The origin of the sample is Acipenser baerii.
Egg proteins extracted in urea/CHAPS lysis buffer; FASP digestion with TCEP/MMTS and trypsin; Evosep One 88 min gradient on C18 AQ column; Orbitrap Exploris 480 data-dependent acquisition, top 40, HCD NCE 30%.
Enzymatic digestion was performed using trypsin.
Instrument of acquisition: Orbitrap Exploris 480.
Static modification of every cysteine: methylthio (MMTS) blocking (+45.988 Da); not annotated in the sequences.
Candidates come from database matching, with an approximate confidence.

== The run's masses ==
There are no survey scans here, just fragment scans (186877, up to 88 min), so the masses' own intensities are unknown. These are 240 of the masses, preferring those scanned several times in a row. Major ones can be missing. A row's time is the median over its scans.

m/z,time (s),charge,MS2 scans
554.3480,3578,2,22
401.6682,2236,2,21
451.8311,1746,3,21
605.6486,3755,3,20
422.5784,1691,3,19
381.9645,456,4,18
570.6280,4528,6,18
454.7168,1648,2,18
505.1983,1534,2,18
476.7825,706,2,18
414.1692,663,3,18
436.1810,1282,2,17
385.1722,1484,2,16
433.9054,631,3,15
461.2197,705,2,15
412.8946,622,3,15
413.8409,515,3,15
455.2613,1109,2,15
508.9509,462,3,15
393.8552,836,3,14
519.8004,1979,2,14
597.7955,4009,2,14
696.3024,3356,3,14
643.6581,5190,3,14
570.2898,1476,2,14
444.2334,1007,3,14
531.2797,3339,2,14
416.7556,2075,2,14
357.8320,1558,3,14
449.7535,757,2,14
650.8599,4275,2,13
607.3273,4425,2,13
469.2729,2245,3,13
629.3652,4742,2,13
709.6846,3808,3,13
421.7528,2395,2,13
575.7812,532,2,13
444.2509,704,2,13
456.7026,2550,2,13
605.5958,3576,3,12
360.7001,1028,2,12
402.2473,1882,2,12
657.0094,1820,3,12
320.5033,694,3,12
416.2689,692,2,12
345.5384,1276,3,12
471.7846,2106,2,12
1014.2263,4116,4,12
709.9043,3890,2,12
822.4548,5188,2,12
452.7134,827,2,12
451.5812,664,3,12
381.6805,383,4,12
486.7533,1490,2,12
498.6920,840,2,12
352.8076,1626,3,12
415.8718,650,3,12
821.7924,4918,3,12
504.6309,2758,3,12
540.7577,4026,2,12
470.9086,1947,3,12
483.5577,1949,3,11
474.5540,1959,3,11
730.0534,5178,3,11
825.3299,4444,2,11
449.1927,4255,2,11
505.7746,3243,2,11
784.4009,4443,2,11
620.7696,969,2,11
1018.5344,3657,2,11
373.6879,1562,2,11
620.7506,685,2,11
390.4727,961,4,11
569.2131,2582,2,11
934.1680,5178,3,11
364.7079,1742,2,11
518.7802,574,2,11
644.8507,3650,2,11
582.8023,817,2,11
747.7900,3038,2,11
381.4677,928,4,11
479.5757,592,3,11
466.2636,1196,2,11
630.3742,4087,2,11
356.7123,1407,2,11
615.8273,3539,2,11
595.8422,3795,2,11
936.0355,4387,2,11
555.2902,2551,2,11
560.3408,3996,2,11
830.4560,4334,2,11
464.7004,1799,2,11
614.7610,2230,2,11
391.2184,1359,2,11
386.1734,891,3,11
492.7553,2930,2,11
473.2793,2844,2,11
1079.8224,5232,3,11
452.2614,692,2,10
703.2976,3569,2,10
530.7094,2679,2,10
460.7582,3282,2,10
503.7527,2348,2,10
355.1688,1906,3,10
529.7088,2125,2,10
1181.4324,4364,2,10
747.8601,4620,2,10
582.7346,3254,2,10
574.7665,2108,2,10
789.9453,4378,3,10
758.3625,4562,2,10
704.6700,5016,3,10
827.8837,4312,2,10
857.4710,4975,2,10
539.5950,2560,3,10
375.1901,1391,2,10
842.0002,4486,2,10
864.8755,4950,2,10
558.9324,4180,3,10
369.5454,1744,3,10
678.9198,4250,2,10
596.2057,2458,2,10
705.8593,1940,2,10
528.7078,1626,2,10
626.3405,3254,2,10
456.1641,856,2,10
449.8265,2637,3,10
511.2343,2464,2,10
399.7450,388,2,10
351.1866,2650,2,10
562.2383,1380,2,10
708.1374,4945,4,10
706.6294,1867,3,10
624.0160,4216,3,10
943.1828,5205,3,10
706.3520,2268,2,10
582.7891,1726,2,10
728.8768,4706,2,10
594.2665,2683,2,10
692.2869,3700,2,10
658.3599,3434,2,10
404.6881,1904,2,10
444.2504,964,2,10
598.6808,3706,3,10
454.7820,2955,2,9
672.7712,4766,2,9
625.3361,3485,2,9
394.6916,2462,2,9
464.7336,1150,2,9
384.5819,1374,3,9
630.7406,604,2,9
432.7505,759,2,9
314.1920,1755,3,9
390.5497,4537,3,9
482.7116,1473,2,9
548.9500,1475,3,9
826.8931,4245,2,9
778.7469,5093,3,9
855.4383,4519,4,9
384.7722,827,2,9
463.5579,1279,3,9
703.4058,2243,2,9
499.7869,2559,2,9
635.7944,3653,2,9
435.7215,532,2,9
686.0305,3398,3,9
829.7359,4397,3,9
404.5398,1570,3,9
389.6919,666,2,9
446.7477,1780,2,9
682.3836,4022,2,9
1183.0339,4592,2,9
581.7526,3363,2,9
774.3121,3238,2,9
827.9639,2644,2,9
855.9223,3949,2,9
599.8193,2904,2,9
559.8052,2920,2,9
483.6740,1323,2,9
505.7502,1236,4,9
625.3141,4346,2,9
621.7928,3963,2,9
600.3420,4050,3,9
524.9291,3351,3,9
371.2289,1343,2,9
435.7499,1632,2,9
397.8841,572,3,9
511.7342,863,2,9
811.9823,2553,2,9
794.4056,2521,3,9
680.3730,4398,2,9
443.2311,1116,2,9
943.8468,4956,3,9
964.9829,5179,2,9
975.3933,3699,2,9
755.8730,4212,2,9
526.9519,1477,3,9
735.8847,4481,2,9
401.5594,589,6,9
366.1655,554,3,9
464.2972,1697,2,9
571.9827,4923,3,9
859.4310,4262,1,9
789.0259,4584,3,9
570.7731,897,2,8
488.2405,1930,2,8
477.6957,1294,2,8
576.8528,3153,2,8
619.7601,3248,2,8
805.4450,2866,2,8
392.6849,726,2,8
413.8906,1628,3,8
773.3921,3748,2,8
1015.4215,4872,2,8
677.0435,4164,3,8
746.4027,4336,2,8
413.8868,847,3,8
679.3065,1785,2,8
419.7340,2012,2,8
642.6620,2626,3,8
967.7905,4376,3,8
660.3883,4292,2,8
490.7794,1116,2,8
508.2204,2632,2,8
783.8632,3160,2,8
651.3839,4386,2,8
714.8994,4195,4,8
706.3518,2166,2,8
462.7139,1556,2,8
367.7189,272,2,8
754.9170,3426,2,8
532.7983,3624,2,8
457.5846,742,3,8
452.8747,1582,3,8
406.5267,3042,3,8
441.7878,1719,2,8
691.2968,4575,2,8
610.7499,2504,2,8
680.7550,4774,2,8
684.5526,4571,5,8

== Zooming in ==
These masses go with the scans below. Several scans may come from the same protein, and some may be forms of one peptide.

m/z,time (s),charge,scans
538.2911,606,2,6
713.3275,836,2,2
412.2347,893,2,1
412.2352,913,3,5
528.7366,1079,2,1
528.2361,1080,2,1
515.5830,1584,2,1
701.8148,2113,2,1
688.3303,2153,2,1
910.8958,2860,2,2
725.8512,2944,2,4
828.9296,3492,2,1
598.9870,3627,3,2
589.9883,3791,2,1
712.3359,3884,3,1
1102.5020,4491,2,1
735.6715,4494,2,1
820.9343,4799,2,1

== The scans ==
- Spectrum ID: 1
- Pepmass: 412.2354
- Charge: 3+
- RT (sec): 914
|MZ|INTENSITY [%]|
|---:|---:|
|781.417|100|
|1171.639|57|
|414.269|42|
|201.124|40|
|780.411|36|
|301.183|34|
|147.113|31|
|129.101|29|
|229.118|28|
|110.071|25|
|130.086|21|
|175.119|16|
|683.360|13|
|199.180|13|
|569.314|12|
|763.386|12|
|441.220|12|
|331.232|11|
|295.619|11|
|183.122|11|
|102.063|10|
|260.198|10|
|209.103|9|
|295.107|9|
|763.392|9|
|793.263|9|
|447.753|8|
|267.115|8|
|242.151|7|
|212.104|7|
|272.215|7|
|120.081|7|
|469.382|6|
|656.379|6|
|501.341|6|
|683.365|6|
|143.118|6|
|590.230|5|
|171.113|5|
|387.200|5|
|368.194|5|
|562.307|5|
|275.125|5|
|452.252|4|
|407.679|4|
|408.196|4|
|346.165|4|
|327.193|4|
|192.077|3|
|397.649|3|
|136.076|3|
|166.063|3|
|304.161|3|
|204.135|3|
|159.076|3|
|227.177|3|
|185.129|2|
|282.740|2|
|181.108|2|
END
Ranking:
* IDIIPNKHER | 99%
Assigned peaks: Imm-H (110.071), y1 (175.119), a2 (201.124), b2 (229.118), y2 (304.161), y3 (441.220), y4 (569.314), y5 (683.360), y6-NH3 (763.386), y6 (780.411)

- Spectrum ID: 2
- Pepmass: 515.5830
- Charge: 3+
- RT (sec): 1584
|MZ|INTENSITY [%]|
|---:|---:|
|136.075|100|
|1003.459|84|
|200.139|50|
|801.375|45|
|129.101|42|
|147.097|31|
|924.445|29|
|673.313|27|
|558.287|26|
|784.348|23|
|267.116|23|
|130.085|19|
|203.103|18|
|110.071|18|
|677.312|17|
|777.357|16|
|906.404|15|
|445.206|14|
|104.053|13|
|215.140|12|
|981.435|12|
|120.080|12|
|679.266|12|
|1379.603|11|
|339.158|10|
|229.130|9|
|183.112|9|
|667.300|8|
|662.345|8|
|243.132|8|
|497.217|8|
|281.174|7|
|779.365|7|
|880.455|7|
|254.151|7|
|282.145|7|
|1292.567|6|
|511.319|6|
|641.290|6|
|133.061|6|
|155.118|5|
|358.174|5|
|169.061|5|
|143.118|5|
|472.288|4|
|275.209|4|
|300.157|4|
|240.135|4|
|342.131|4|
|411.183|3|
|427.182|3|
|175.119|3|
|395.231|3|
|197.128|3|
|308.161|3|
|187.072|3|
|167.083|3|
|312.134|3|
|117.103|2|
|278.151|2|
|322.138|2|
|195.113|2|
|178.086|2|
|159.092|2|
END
Ranking:
* EGLELPEDEEEKK | 95%
Assigned peaks: y1-H2O (129.101), y1-NH3 (130.085), b2-H2O (169.061), b2 (187.072), y2 (275.209), b3-H2O (282.145), b3 (300.157), b4-H2O (411.183), y5 (662.345), y6 (777.357), y7 (906.404), y8 (1003.459)

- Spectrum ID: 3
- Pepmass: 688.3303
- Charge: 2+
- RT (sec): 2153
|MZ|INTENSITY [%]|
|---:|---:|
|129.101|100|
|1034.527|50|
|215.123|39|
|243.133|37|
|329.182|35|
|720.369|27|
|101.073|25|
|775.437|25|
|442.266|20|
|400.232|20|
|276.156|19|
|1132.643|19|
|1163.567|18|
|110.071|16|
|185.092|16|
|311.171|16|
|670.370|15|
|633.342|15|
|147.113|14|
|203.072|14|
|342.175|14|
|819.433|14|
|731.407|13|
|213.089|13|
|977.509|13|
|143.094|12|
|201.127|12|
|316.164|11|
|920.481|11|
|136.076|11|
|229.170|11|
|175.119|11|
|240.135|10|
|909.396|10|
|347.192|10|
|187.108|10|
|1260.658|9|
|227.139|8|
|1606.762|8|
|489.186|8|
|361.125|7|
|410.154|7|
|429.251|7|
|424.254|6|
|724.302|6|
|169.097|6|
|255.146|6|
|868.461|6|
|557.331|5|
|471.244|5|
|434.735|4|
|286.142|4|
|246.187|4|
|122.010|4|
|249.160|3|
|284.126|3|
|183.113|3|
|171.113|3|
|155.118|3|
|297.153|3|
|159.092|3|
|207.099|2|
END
Ranking:
* DPEGGTVSPDFVR | 99%
Assigned peaks: y1 (175.119), a2 (185.092), b2 (213.089), int. PEG (284.126), y5 (633.342), y6 (720.369), y7 (819.433), y8 (920.481), y9 (977.509), y10 (1034.527), y11 (1163.567)

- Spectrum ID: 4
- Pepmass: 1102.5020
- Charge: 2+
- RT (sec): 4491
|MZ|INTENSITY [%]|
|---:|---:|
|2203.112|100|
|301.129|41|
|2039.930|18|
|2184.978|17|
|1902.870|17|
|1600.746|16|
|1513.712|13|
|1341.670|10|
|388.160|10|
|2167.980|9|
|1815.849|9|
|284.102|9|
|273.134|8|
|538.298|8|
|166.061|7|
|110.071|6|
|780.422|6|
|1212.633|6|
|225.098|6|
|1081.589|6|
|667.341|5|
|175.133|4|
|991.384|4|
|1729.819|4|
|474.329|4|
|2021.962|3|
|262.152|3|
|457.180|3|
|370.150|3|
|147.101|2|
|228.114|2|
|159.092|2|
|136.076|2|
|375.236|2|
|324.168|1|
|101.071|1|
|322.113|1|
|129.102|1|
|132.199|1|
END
Ranking:
* YHSSQSGDEMTSLLEYISR via the M+1 peak | 99%
Assigned peaks: Imm-Q (101.071), Imm-H (110.071), Imm-Y (136.076), int. HS (225.098), y2 (262.152), a2 (273.134), b2 (301.129), b3-H2O (370.150), y3 (375.236), b3 (388.160), b4-H2O (457.180), y4 (538.298), y5 (667.341), y6 (780.422), b9 (991.384), y9 (1081.589), y10 (1212.633), y11 (1341.670), y13 (1513.712), y14 (1600.746), y16 (1815.849), y17 (1902.870), y18 (2039.930)

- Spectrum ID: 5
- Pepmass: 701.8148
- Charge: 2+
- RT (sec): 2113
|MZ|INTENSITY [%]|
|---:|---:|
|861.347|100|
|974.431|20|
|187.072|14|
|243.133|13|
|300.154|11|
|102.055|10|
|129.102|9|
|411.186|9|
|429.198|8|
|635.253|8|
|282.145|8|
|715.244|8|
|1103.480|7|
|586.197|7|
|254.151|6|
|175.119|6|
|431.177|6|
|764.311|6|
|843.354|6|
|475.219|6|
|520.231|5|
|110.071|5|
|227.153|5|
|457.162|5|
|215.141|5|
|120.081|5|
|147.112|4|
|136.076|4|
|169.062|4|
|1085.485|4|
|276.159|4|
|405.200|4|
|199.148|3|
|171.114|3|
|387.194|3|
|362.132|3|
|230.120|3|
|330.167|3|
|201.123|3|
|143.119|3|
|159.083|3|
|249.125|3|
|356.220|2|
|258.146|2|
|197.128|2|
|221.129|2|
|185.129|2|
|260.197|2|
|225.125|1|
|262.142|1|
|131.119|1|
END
Ranking:
* EGLELPEDDEEK | 75%
* EGLELPEDEDEK | 25%
The fragments do not clearly separate these candidates.
Assigned peaks (first sequence): a1 (102.055), y1-H2O (129.102), int. GL-CO (143.119), y1 (147.112), b2-H2O (169.062), int. GL (171.114), b2 (187.072), int. LE-CO (215.141), int. LE-H2O (225.125), int. LE (243.133), y2-H2O (258.146), y2 (276.159), b3-H2O (282.145), b3 (300.154), int. LEL (356.220), y3-H2O (387.194), y3 (405.200), b4-H2O (411.186), b4 (429.198), y7²⁺ (431.177), y4 (520.231), int. PEDDE (586.197), y5 (635.253), int. PEDDEE (715.244), y7 (861.347), y8 (974.431), y9-H2O (1085.485), y9 (1103.480)

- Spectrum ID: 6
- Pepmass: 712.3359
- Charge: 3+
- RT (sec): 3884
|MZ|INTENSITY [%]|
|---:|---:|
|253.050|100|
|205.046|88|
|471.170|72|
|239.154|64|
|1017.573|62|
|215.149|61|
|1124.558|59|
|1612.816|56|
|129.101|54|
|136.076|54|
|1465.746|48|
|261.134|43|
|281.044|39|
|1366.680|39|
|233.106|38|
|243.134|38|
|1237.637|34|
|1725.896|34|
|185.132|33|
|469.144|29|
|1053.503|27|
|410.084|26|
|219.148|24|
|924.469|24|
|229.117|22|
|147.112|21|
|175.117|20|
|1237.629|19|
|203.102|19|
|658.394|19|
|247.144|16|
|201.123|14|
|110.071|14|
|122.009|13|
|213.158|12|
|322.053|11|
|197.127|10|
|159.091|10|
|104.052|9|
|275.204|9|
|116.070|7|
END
Ranking:
* CMELFVELAEDKENYKK | 99%
Assigned peaks: Imm-M (104.052), a1 (122.009), y1-H2O (129.101), Imm-Y (136.076), y1 (147.112), int. VE-CO (201.123), int. FV-CO (219.148), int. VE (229.117), int. EL (243.134), int. FV (247.144), a2 (253.050), y2 (275.204), b2 (281.044), b3 (410.084), y7 (924.469), y9 (1124.558), y10 (1237.637), y11 (1366.680), y12 (1465.746), y13 (1612.816), y14 (1725.896)

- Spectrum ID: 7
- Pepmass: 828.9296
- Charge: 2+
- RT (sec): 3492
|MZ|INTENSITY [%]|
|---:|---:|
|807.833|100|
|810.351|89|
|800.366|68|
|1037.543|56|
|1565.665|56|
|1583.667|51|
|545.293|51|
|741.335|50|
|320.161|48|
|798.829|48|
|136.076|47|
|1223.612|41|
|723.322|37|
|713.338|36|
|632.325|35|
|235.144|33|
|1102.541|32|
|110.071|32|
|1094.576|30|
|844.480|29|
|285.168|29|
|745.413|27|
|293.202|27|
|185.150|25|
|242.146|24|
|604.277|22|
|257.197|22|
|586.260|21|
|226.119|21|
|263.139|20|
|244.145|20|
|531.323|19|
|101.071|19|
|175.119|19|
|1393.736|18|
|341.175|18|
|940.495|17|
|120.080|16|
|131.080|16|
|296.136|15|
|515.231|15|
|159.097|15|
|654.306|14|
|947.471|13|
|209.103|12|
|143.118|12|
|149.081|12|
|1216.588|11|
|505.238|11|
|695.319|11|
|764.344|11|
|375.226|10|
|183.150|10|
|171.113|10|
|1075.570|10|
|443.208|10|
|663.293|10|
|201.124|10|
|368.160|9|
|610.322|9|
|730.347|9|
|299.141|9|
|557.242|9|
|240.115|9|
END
Ranking:
* VYGIESYVLSPAETK via the M+1 peak | 99%
Assigned peaks: Imm-Y (136.076), a2 (235.144), b2 (263.139), b3 (320.161), y5 (545.293), y6 (632.325), y7 (745.413), y8 (844.480), y10 (1094.576), y11 (1223.612), y13 (1393.736)

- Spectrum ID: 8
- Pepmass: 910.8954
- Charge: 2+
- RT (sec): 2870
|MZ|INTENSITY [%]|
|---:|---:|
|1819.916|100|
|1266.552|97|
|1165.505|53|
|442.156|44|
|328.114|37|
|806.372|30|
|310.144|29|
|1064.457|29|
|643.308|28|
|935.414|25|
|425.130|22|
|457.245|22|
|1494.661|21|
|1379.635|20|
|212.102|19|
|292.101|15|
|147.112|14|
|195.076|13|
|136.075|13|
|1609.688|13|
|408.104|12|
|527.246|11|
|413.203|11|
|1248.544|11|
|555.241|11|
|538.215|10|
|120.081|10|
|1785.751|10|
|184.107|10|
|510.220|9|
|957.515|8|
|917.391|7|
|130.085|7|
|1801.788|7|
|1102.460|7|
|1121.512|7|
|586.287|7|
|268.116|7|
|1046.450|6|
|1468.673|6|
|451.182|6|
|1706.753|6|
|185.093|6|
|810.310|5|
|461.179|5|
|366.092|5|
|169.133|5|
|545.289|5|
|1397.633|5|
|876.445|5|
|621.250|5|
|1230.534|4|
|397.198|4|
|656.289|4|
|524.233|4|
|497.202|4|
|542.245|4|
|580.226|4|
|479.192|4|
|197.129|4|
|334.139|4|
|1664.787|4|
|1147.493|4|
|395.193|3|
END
Ranking:
* NPDDITTEEYGEFYK | 99%
Assigned peaks: Imm-F (120.081), y1-NH3 (130.085), Imm-Y (136.075), y1 (147.112), a2 (184.107), b2-NH3 (195.076), b2 (212.102), int. PDD (328.114), int. GEF (334.139), b4-NH3 (425.130), b4 (442.156), y3 (457.245), int. YGEF (497.202), a5 (527.246), b5-NH3 (538.215), int. PDDIT (542.245), b5 (555.241), y4 (586.287), y5 (643.308), b6 (656.289), y6 (806.372), y7 (935.414), y8-H2O (1046.450), y8 (1064.457), y9-H2O (1147.493), y9 (1165.505), y10-H2O (1248.544), y10 (1266.552), y11 (1379.635), y12 (1494.661), y13 (1609.688), y14 (1706.753)

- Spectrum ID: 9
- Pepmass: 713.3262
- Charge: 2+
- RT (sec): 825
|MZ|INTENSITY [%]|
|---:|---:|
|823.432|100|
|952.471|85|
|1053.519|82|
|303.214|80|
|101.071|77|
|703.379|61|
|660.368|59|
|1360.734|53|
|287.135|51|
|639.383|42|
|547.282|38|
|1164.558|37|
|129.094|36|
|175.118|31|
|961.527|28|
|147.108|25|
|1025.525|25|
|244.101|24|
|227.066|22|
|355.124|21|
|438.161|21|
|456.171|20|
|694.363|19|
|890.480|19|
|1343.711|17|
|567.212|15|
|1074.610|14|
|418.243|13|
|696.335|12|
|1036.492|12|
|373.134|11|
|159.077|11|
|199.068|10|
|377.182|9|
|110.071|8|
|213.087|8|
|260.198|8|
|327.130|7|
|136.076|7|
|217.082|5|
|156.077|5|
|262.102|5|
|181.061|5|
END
Ranking:
* EDQTEYIEDKR | 99%
Assigned peaks: Imm-Q (101.071), Imm-Y (136.076), y1 (175.118), a2 (217.082), b2-H2O (227.066), y2 (303.214), b3-H2O (355.124), b3 (373.134), y3 (418.243), b4-H2O (456.171), y4 (547.282), y5 (660.368), y6 (823.432), y7 (952.471), y8-NH3 (1036.492), y8 (1053.519), y9-NH3 (1164.558)

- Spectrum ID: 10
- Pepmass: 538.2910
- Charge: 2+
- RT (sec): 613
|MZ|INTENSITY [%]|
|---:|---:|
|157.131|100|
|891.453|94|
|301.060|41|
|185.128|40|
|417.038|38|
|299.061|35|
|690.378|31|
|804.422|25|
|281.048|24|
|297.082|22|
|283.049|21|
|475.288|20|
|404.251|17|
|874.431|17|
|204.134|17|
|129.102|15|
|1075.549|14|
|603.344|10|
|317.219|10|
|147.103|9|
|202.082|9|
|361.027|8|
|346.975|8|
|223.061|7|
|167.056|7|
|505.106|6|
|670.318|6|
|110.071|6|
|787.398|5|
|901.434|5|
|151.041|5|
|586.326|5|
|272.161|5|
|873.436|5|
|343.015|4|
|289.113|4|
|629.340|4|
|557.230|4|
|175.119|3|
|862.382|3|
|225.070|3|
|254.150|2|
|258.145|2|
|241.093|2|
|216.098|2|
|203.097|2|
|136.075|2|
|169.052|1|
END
Ranking:
* ALSNSQASLGK | 99%
Assigned peaks: y1-H2O (129.102), a2 (157.131), b2 (185.128), int. SN (202.082), y2 (204.134), int. SQ (216.098), b3-H2O (254.150), int. SLG (258.145), b3 (272.161), int. SNS (289.113), y3 (317.219), y4 (404.251), y5 (475.288), y6-NH3 (586.326), y6 (603.344), y7 (690.378), y8-NH3 (787.398), y8 (804.422), y9-H2O (873.436), y9-NH3 (874.431), y9 (891.453)

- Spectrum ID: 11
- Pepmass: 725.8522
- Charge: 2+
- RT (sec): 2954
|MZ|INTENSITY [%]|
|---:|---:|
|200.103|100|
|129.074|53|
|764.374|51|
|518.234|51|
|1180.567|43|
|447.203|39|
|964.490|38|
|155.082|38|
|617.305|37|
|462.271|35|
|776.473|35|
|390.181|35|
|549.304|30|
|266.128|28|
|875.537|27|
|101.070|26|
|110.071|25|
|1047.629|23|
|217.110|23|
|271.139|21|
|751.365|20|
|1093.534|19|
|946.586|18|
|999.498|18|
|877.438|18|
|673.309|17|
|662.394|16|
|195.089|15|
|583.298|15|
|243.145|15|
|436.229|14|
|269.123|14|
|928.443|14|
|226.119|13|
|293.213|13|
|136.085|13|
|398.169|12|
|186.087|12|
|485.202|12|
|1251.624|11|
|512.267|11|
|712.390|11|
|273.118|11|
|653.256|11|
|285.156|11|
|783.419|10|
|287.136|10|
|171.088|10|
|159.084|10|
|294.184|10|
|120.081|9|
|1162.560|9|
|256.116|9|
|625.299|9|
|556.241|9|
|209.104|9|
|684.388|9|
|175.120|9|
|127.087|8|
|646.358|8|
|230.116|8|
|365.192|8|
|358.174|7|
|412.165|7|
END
Ranking:
* GAAASESLFVAGHAY | 99%
Assigned peaks: a2 (101.070), Imm-H (110.071), Imm-F (120.081), int. GH (195.089), b3 (200.103), int. HA (209.104), int. AAS (230.116), a4 (243.145), int. AGH (266.128), b4 (271.139), b5 (358.174), int. VAGH (365.192), y3 (390.181), y4 (447.203), y5 (518.234), b7-H2O (556.241), y6 (617.305), y7 (764.374), y9 (964.490), y10 (1093.534), y11-H2O (1162.560), y11 (1180.567), y12 (1251.624)

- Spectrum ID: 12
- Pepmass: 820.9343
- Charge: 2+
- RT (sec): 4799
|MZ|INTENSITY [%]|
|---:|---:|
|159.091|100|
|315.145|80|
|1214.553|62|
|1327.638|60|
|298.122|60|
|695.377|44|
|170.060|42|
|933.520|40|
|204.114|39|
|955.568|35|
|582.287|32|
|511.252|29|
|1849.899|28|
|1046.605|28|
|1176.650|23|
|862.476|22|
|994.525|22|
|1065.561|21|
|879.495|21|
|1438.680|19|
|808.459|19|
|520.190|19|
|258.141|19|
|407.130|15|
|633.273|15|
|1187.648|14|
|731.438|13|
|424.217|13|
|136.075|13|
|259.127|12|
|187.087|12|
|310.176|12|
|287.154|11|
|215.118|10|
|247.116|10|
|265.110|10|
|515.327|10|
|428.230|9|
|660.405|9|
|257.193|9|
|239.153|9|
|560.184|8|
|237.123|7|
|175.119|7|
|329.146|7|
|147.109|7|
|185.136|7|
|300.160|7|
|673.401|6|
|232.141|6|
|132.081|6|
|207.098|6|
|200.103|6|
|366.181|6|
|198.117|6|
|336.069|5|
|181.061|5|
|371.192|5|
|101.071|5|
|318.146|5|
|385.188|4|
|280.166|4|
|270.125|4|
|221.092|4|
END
Ranking:
* YTAQEIAMATVTALR via the M+2 peak | 90%
Assigned peaks: Imm-Q (101.071), Imm-Y (136.075), y1 (175.119), a2 (237.123), b3-H2O (318.146), y6 (660.405), y7 (731.438), y8 (862.476), y9 (933.520), y10 (1046.605)

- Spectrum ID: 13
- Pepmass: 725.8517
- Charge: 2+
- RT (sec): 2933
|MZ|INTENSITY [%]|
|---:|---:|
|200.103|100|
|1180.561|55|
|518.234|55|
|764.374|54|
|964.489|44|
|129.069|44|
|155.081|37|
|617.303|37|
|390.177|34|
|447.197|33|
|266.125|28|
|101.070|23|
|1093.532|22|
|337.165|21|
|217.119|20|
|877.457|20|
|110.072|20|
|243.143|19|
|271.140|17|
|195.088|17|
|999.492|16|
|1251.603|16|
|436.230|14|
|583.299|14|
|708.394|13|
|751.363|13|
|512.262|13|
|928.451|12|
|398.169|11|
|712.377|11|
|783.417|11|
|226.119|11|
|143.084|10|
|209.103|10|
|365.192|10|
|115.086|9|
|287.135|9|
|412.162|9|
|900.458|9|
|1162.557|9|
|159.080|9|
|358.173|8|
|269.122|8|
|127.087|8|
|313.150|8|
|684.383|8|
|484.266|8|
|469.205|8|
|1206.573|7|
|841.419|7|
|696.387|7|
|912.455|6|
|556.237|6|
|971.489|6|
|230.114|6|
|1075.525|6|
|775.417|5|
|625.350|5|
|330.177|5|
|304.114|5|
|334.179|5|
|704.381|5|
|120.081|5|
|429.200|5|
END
The same precursor as scan 11 and at about the same time. The peaks in common include that scan's y4, y5, y6, y7, y9, y10, y11 and y12.
Ranking:
* GAAASESLFVAGHAY | 99%
Assigned peaks: a2 (101.070), Imm-H (110.072), Imm-F (120.081), int. GH (195.088), b3 (200.103), int. HA (209.103), int. AAS (230.114), a4 (243.143), int. AGH (266.125), b4 (271.140), int. SES (304.114), a5 (330.177), b5 (358.173), int. VAGH (365.192), y3 (390.177), y4 (447.197), b6-H2O (469.205), y5 (518.234), b7-H2O (556.237), y6 (617.303), y7 (764.374), y8 (877.457), y9 (964.489), y10-H2O (1075.525), y10 (1093.532), y11-H2O (1162.557), y11 (1180.561), y12 (1251.603)

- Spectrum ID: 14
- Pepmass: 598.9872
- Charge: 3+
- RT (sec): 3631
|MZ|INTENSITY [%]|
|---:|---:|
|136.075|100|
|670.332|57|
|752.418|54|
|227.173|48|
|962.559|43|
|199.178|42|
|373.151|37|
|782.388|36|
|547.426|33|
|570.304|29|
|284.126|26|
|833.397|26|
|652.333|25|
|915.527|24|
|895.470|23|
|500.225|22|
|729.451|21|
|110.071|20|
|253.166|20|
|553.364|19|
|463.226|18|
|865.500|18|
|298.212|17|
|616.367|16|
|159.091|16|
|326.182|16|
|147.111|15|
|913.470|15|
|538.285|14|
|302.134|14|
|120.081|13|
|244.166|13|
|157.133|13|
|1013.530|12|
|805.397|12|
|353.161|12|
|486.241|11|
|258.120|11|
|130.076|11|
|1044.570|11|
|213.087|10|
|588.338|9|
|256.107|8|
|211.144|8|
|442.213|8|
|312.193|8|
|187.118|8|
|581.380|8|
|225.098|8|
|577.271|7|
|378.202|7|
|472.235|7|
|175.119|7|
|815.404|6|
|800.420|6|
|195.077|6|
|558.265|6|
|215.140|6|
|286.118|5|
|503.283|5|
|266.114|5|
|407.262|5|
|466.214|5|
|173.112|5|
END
Ranking:
* HSQFIGYPITLYVEK | 99%
Assigned peaks: Imm-H (110.071), Imm-F (120.081), Imm-Y (136.075), y1 (147.111), b2 (225.098), int. PIT (312.193), b3 (353.161), int. TLY (378.202), b4 (500.225), y4 (538.285), int. PITLY (588.338), b6-H2O (652.333), b6 (670.332), y6 (752.418), a7 (805.397), b7 (833.397), y7 (865.500), y8 (962.559)

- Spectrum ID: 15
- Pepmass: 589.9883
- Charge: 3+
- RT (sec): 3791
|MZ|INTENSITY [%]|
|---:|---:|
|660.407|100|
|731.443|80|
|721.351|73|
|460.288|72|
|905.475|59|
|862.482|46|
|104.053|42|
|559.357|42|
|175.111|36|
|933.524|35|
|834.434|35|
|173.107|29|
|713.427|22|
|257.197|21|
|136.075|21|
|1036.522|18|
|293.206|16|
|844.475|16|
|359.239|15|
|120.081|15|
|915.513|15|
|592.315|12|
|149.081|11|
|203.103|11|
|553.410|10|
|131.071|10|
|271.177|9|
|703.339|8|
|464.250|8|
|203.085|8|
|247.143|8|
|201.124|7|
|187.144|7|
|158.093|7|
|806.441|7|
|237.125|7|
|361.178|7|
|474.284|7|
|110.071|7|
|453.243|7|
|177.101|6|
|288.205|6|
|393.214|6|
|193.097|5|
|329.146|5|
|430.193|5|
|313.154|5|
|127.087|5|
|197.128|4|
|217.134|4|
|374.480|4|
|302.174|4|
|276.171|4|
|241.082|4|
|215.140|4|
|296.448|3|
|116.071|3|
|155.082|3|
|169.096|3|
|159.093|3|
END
Ranking:
* KYTAQEIAMATVTALR via the M+1 peak | 99%
Assigned peaks: Imm-M (104.053), Imm-Y (136.075), y1-NH3 (158.093), int. TV (201.124), int. AM (203.085), y2-NH3 (271.177), y2 (288.205), int. TVT (302.174), int. AQE (329.146), y3 (359.239), b6²⁺ (361.178), b3 (393.214), int. TAQE (430.193), b8²⁺ (453.243), y4 (460.288), b4 (464.250), y5 (559.357), b5 (592.315), y6 (660.407), b6-H2O (703.339), y7-H2O (713.427), b6 (721.351), y7 (731.443), a7 (806.441), b7 (834.434), y8-H2O (844.475), y8 (862.482), b8 (905.475), y9-H2O (915.513), y9 (933.524), b9 (1036.522)

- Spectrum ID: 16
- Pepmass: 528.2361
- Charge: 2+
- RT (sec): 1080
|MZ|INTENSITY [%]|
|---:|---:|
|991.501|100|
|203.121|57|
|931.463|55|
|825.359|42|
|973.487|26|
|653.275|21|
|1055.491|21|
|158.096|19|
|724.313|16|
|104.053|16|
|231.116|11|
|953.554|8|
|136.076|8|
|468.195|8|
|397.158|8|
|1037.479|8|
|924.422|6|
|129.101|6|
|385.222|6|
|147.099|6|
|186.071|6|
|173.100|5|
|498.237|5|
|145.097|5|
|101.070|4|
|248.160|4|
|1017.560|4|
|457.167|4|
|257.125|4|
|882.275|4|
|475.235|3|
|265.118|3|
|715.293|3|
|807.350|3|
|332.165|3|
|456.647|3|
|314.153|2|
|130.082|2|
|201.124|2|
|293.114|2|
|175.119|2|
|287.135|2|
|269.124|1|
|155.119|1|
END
Ranking:
* MVTAGQACTK | 99%
Assigned peaks: Imm-Q (101.070), Imm-M (104.053), y1-H2O (129.101), a2 (203.121), b2 (231.116), y2 (248.160), int. AGQ (257.125), b3-H2O (314.153), b3 (332.165), y3 (397.158), y4 (468.195), y6 (653.275), y7 (724.313), y8-H2O (807.350), y8 (825.359), y9 (924.422)

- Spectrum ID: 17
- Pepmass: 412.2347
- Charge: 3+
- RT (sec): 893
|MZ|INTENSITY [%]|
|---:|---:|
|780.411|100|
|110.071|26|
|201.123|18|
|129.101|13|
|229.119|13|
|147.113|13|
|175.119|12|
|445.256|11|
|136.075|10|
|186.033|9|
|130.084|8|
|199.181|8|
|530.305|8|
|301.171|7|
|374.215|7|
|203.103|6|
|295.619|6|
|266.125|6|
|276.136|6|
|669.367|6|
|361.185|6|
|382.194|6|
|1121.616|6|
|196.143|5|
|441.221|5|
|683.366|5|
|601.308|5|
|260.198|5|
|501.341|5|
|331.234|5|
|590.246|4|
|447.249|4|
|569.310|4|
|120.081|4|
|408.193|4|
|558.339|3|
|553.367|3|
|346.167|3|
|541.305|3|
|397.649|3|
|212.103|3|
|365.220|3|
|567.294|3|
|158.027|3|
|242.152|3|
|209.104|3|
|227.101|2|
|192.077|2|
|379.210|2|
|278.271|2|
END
The same precursor as scan 1 and at about the same time. Recurring here: scan 1's b2, y1, y3, y4, y5 and y6.
Ranking:
* IDIIPNKHER | 99%
Assigned peaks: Imm-H (110.071), y1 (175.119), a2 (201.123), int. PN (212.103), b2 (229.119), y6-NH3²⁺ (382.194), y3 (441.221), y7²⁺ (447.249), y4 (569.310), y5 (683.366), y6 (780.411), y9 (1121.616)

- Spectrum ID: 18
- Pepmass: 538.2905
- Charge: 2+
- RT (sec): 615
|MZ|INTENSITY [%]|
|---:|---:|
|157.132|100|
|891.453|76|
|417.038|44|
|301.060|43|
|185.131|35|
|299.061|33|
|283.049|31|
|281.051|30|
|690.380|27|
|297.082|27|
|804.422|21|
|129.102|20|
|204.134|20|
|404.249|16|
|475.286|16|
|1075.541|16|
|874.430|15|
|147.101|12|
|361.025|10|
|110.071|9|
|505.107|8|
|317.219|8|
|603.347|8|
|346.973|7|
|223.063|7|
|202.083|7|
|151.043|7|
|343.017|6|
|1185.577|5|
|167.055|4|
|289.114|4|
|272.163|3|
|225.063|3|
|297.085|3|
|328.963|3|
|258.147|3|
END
The same precursor as scan 10 and at about the same time. Recurring here: that scan's y2, y3, y4, y5, y6, y7, y8 and y9.
Ranking:
* ALSNSQASLGK | 99%
Assigned peaks: y1-H2O (129.102), a2 (157.132), b2 (185.131), int. SN (202.083), y2 (204.134), int. SLG (258.147), b3 (272.163), int. SNS (289.114), y3 (317.219), y4 (404.249), y5 (475.286), y6 (603.347), y7 (690.380), y8 (804.422), y9-NH3 (874.430), y9 (891.453)

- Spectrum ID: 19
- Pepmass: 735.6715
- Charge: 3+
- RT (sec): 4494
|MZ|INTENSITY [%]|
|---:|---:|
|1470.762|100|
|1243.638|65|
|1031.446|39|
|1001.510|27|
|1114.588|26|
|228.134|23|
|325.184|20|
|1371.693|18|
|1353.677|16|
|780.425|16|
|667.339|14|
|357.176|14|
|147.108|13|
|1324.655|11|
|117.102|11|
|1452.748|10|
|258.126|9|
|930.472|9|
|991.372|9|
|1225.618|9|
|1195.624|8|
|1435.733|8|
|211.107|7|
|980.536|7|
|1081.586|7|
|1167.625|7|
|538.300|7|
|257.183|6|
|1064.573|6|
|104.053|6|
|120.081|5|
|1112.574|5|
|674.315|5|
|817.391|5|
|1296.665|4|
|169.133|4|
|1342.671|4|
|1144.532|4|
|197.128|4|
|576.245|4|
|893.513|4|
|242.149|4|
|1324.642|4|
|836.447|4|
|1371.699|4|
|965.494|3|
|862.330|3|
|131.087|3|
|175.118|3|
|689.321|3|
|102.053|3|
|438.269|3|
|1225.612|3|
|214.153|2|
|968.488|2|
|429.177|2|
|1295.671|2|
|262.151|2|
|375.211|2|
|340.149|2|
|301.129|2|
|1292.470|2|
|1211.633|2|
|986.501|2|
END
Ranking:
* YHSSQSGDEMTSLLEYISR via the M+2 peak | 99%
Assigned peaks: Imm-E (102.053), Imm-M (104.053), y1 (175.118), y2 (262.151), b2 (301.129), y4 (538.300), y5 (667.339), y6 (780.425), b8 (862.330), y7 (893.513), y8 (980.536), b9 (991.372), y9-NH3 (1064.573), y9 (1081.586), b12-H2O (1292.470), y11-NH3 (1324.642)

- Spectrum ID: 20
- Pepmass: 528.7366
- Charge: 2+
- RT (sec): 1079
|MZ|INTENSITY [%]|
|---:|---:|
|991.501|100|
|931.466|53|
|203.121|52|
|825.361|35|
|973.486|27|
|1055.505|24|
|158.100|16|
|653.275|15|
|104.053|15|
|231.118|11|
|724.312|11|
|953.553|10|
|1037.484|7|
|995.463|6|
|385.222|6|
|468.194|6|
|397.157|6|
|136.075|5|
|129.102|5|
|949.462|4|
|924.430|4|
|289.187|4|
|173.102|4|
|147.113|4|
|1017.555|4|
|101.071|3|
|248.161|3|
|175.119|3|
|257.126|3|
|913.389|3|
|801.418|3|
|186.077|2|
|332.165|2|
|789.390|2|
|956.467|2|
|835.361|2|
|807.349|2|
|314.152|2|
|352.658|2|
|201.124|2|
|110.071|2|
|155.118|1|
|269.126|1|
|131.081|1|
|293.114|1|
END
Ranking:
* MVTAGQACTK via the M+1 peak | 99%
Assigned peaks: Imm-Q (101.071), Imm-M (104.053), y1-H2O (129.102), y1 (147.113), a2 (203.121), b2 (231.118), y2 (248.161), int. AGQ (257.126), b3-H2O (314.152), b3 (332.165), y3 (397.157), y4 (468.194), y6 (653.275), y7 (724.312), y8-H2O (807.349), y8 (825.361), y9 (924.430)

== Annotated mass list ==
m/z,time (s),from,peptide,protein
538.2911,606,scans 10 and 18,ALSNSQASLGK,Fructose-bisphosphate aldolase (A4ZDX9)
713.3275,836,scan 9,EDQTEYIEDKR,hspc3b
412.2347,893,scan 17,IDIIPNKHER,hspc3b
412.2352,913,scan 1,IDIIPNKHER,hspc3b
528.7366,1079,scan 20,MVTAGQACTK via the M+1 peak,Fructose-bisphosphate aldolase (A4ZDX9)
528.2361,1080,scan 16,MVTAGQACTK,Fructose-bisphosphate aldolase (A4ZDX9)
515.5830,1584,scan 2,EGLELPEDEEEKK,a variant or close relative of hspc3b
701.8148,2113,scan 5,EGLELPEDDEEK (uncertain),"hspc3b, if the peptide is right"
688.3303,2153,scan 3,DPEGGTVSPDFVR,"Sarcosine dehydrogenase, mitochondrial (A0AAD8FSF6)"
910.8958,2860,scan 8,NPDDITTEEYGEFYK,hspc3b
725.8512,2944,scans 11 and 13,GAAASESLFVAGHAY,Fructose-bisphosphate aldolase (A4ZDX9)
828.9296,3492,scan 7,VYGIESYVLSPAETK via the M+1 peak,"Sarcosine dehydrogenase, mitochondrial (A0AAD8FSF6)"
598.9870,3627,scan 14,HSQFIGYPITLYVEK,hspc3b
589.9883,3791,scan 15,KYTAQEIAMATVTALR via the M+1 peak,Fructose-bisphosphate aldolase (A4ZDX9)
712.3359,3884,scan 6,CMELFVELAEDKENYKK,hspc3b
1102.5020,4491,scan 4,YHSSQSGDEMTSLLEYISR via the M+1 peak,hspc3b
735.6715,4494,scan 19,YHSSQSGDEMTSLLEYISR via the M+2 peak,hspc3b
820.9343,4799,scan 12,YTAQEIAMATVTALR via the M+2 peak,Fructose-bisphosphate aldolase (A4ZDX9)

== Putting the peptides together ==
- Scans 1, 2, 4, 6, 8, 9, 14, 17 and 19: 7 peptides of Heat shock protein (hspc3b, A0A3G2LMW6, Acipenser oxyrinchus) or of its close relatives. Scan 5 may belong here too.
- Scans 3 and 7: 2 peptides of Sarcosine dehydrogenase, mitochondrial (AOXY_G27013, A0AAD8FSF6, Acipenser oxyrinchus). These scans cover residues 172-186 and 870-882 of its 916 residues.
- Scans 10, 11, 12, 13, 15, 16, 18 and 20: 5 peptides of Fructose-bisphosphate aldolase (A4ZDX9, Acipenser baerii). These scans cover residues 233-258, 332-342 and 350-364 of its 364 residues.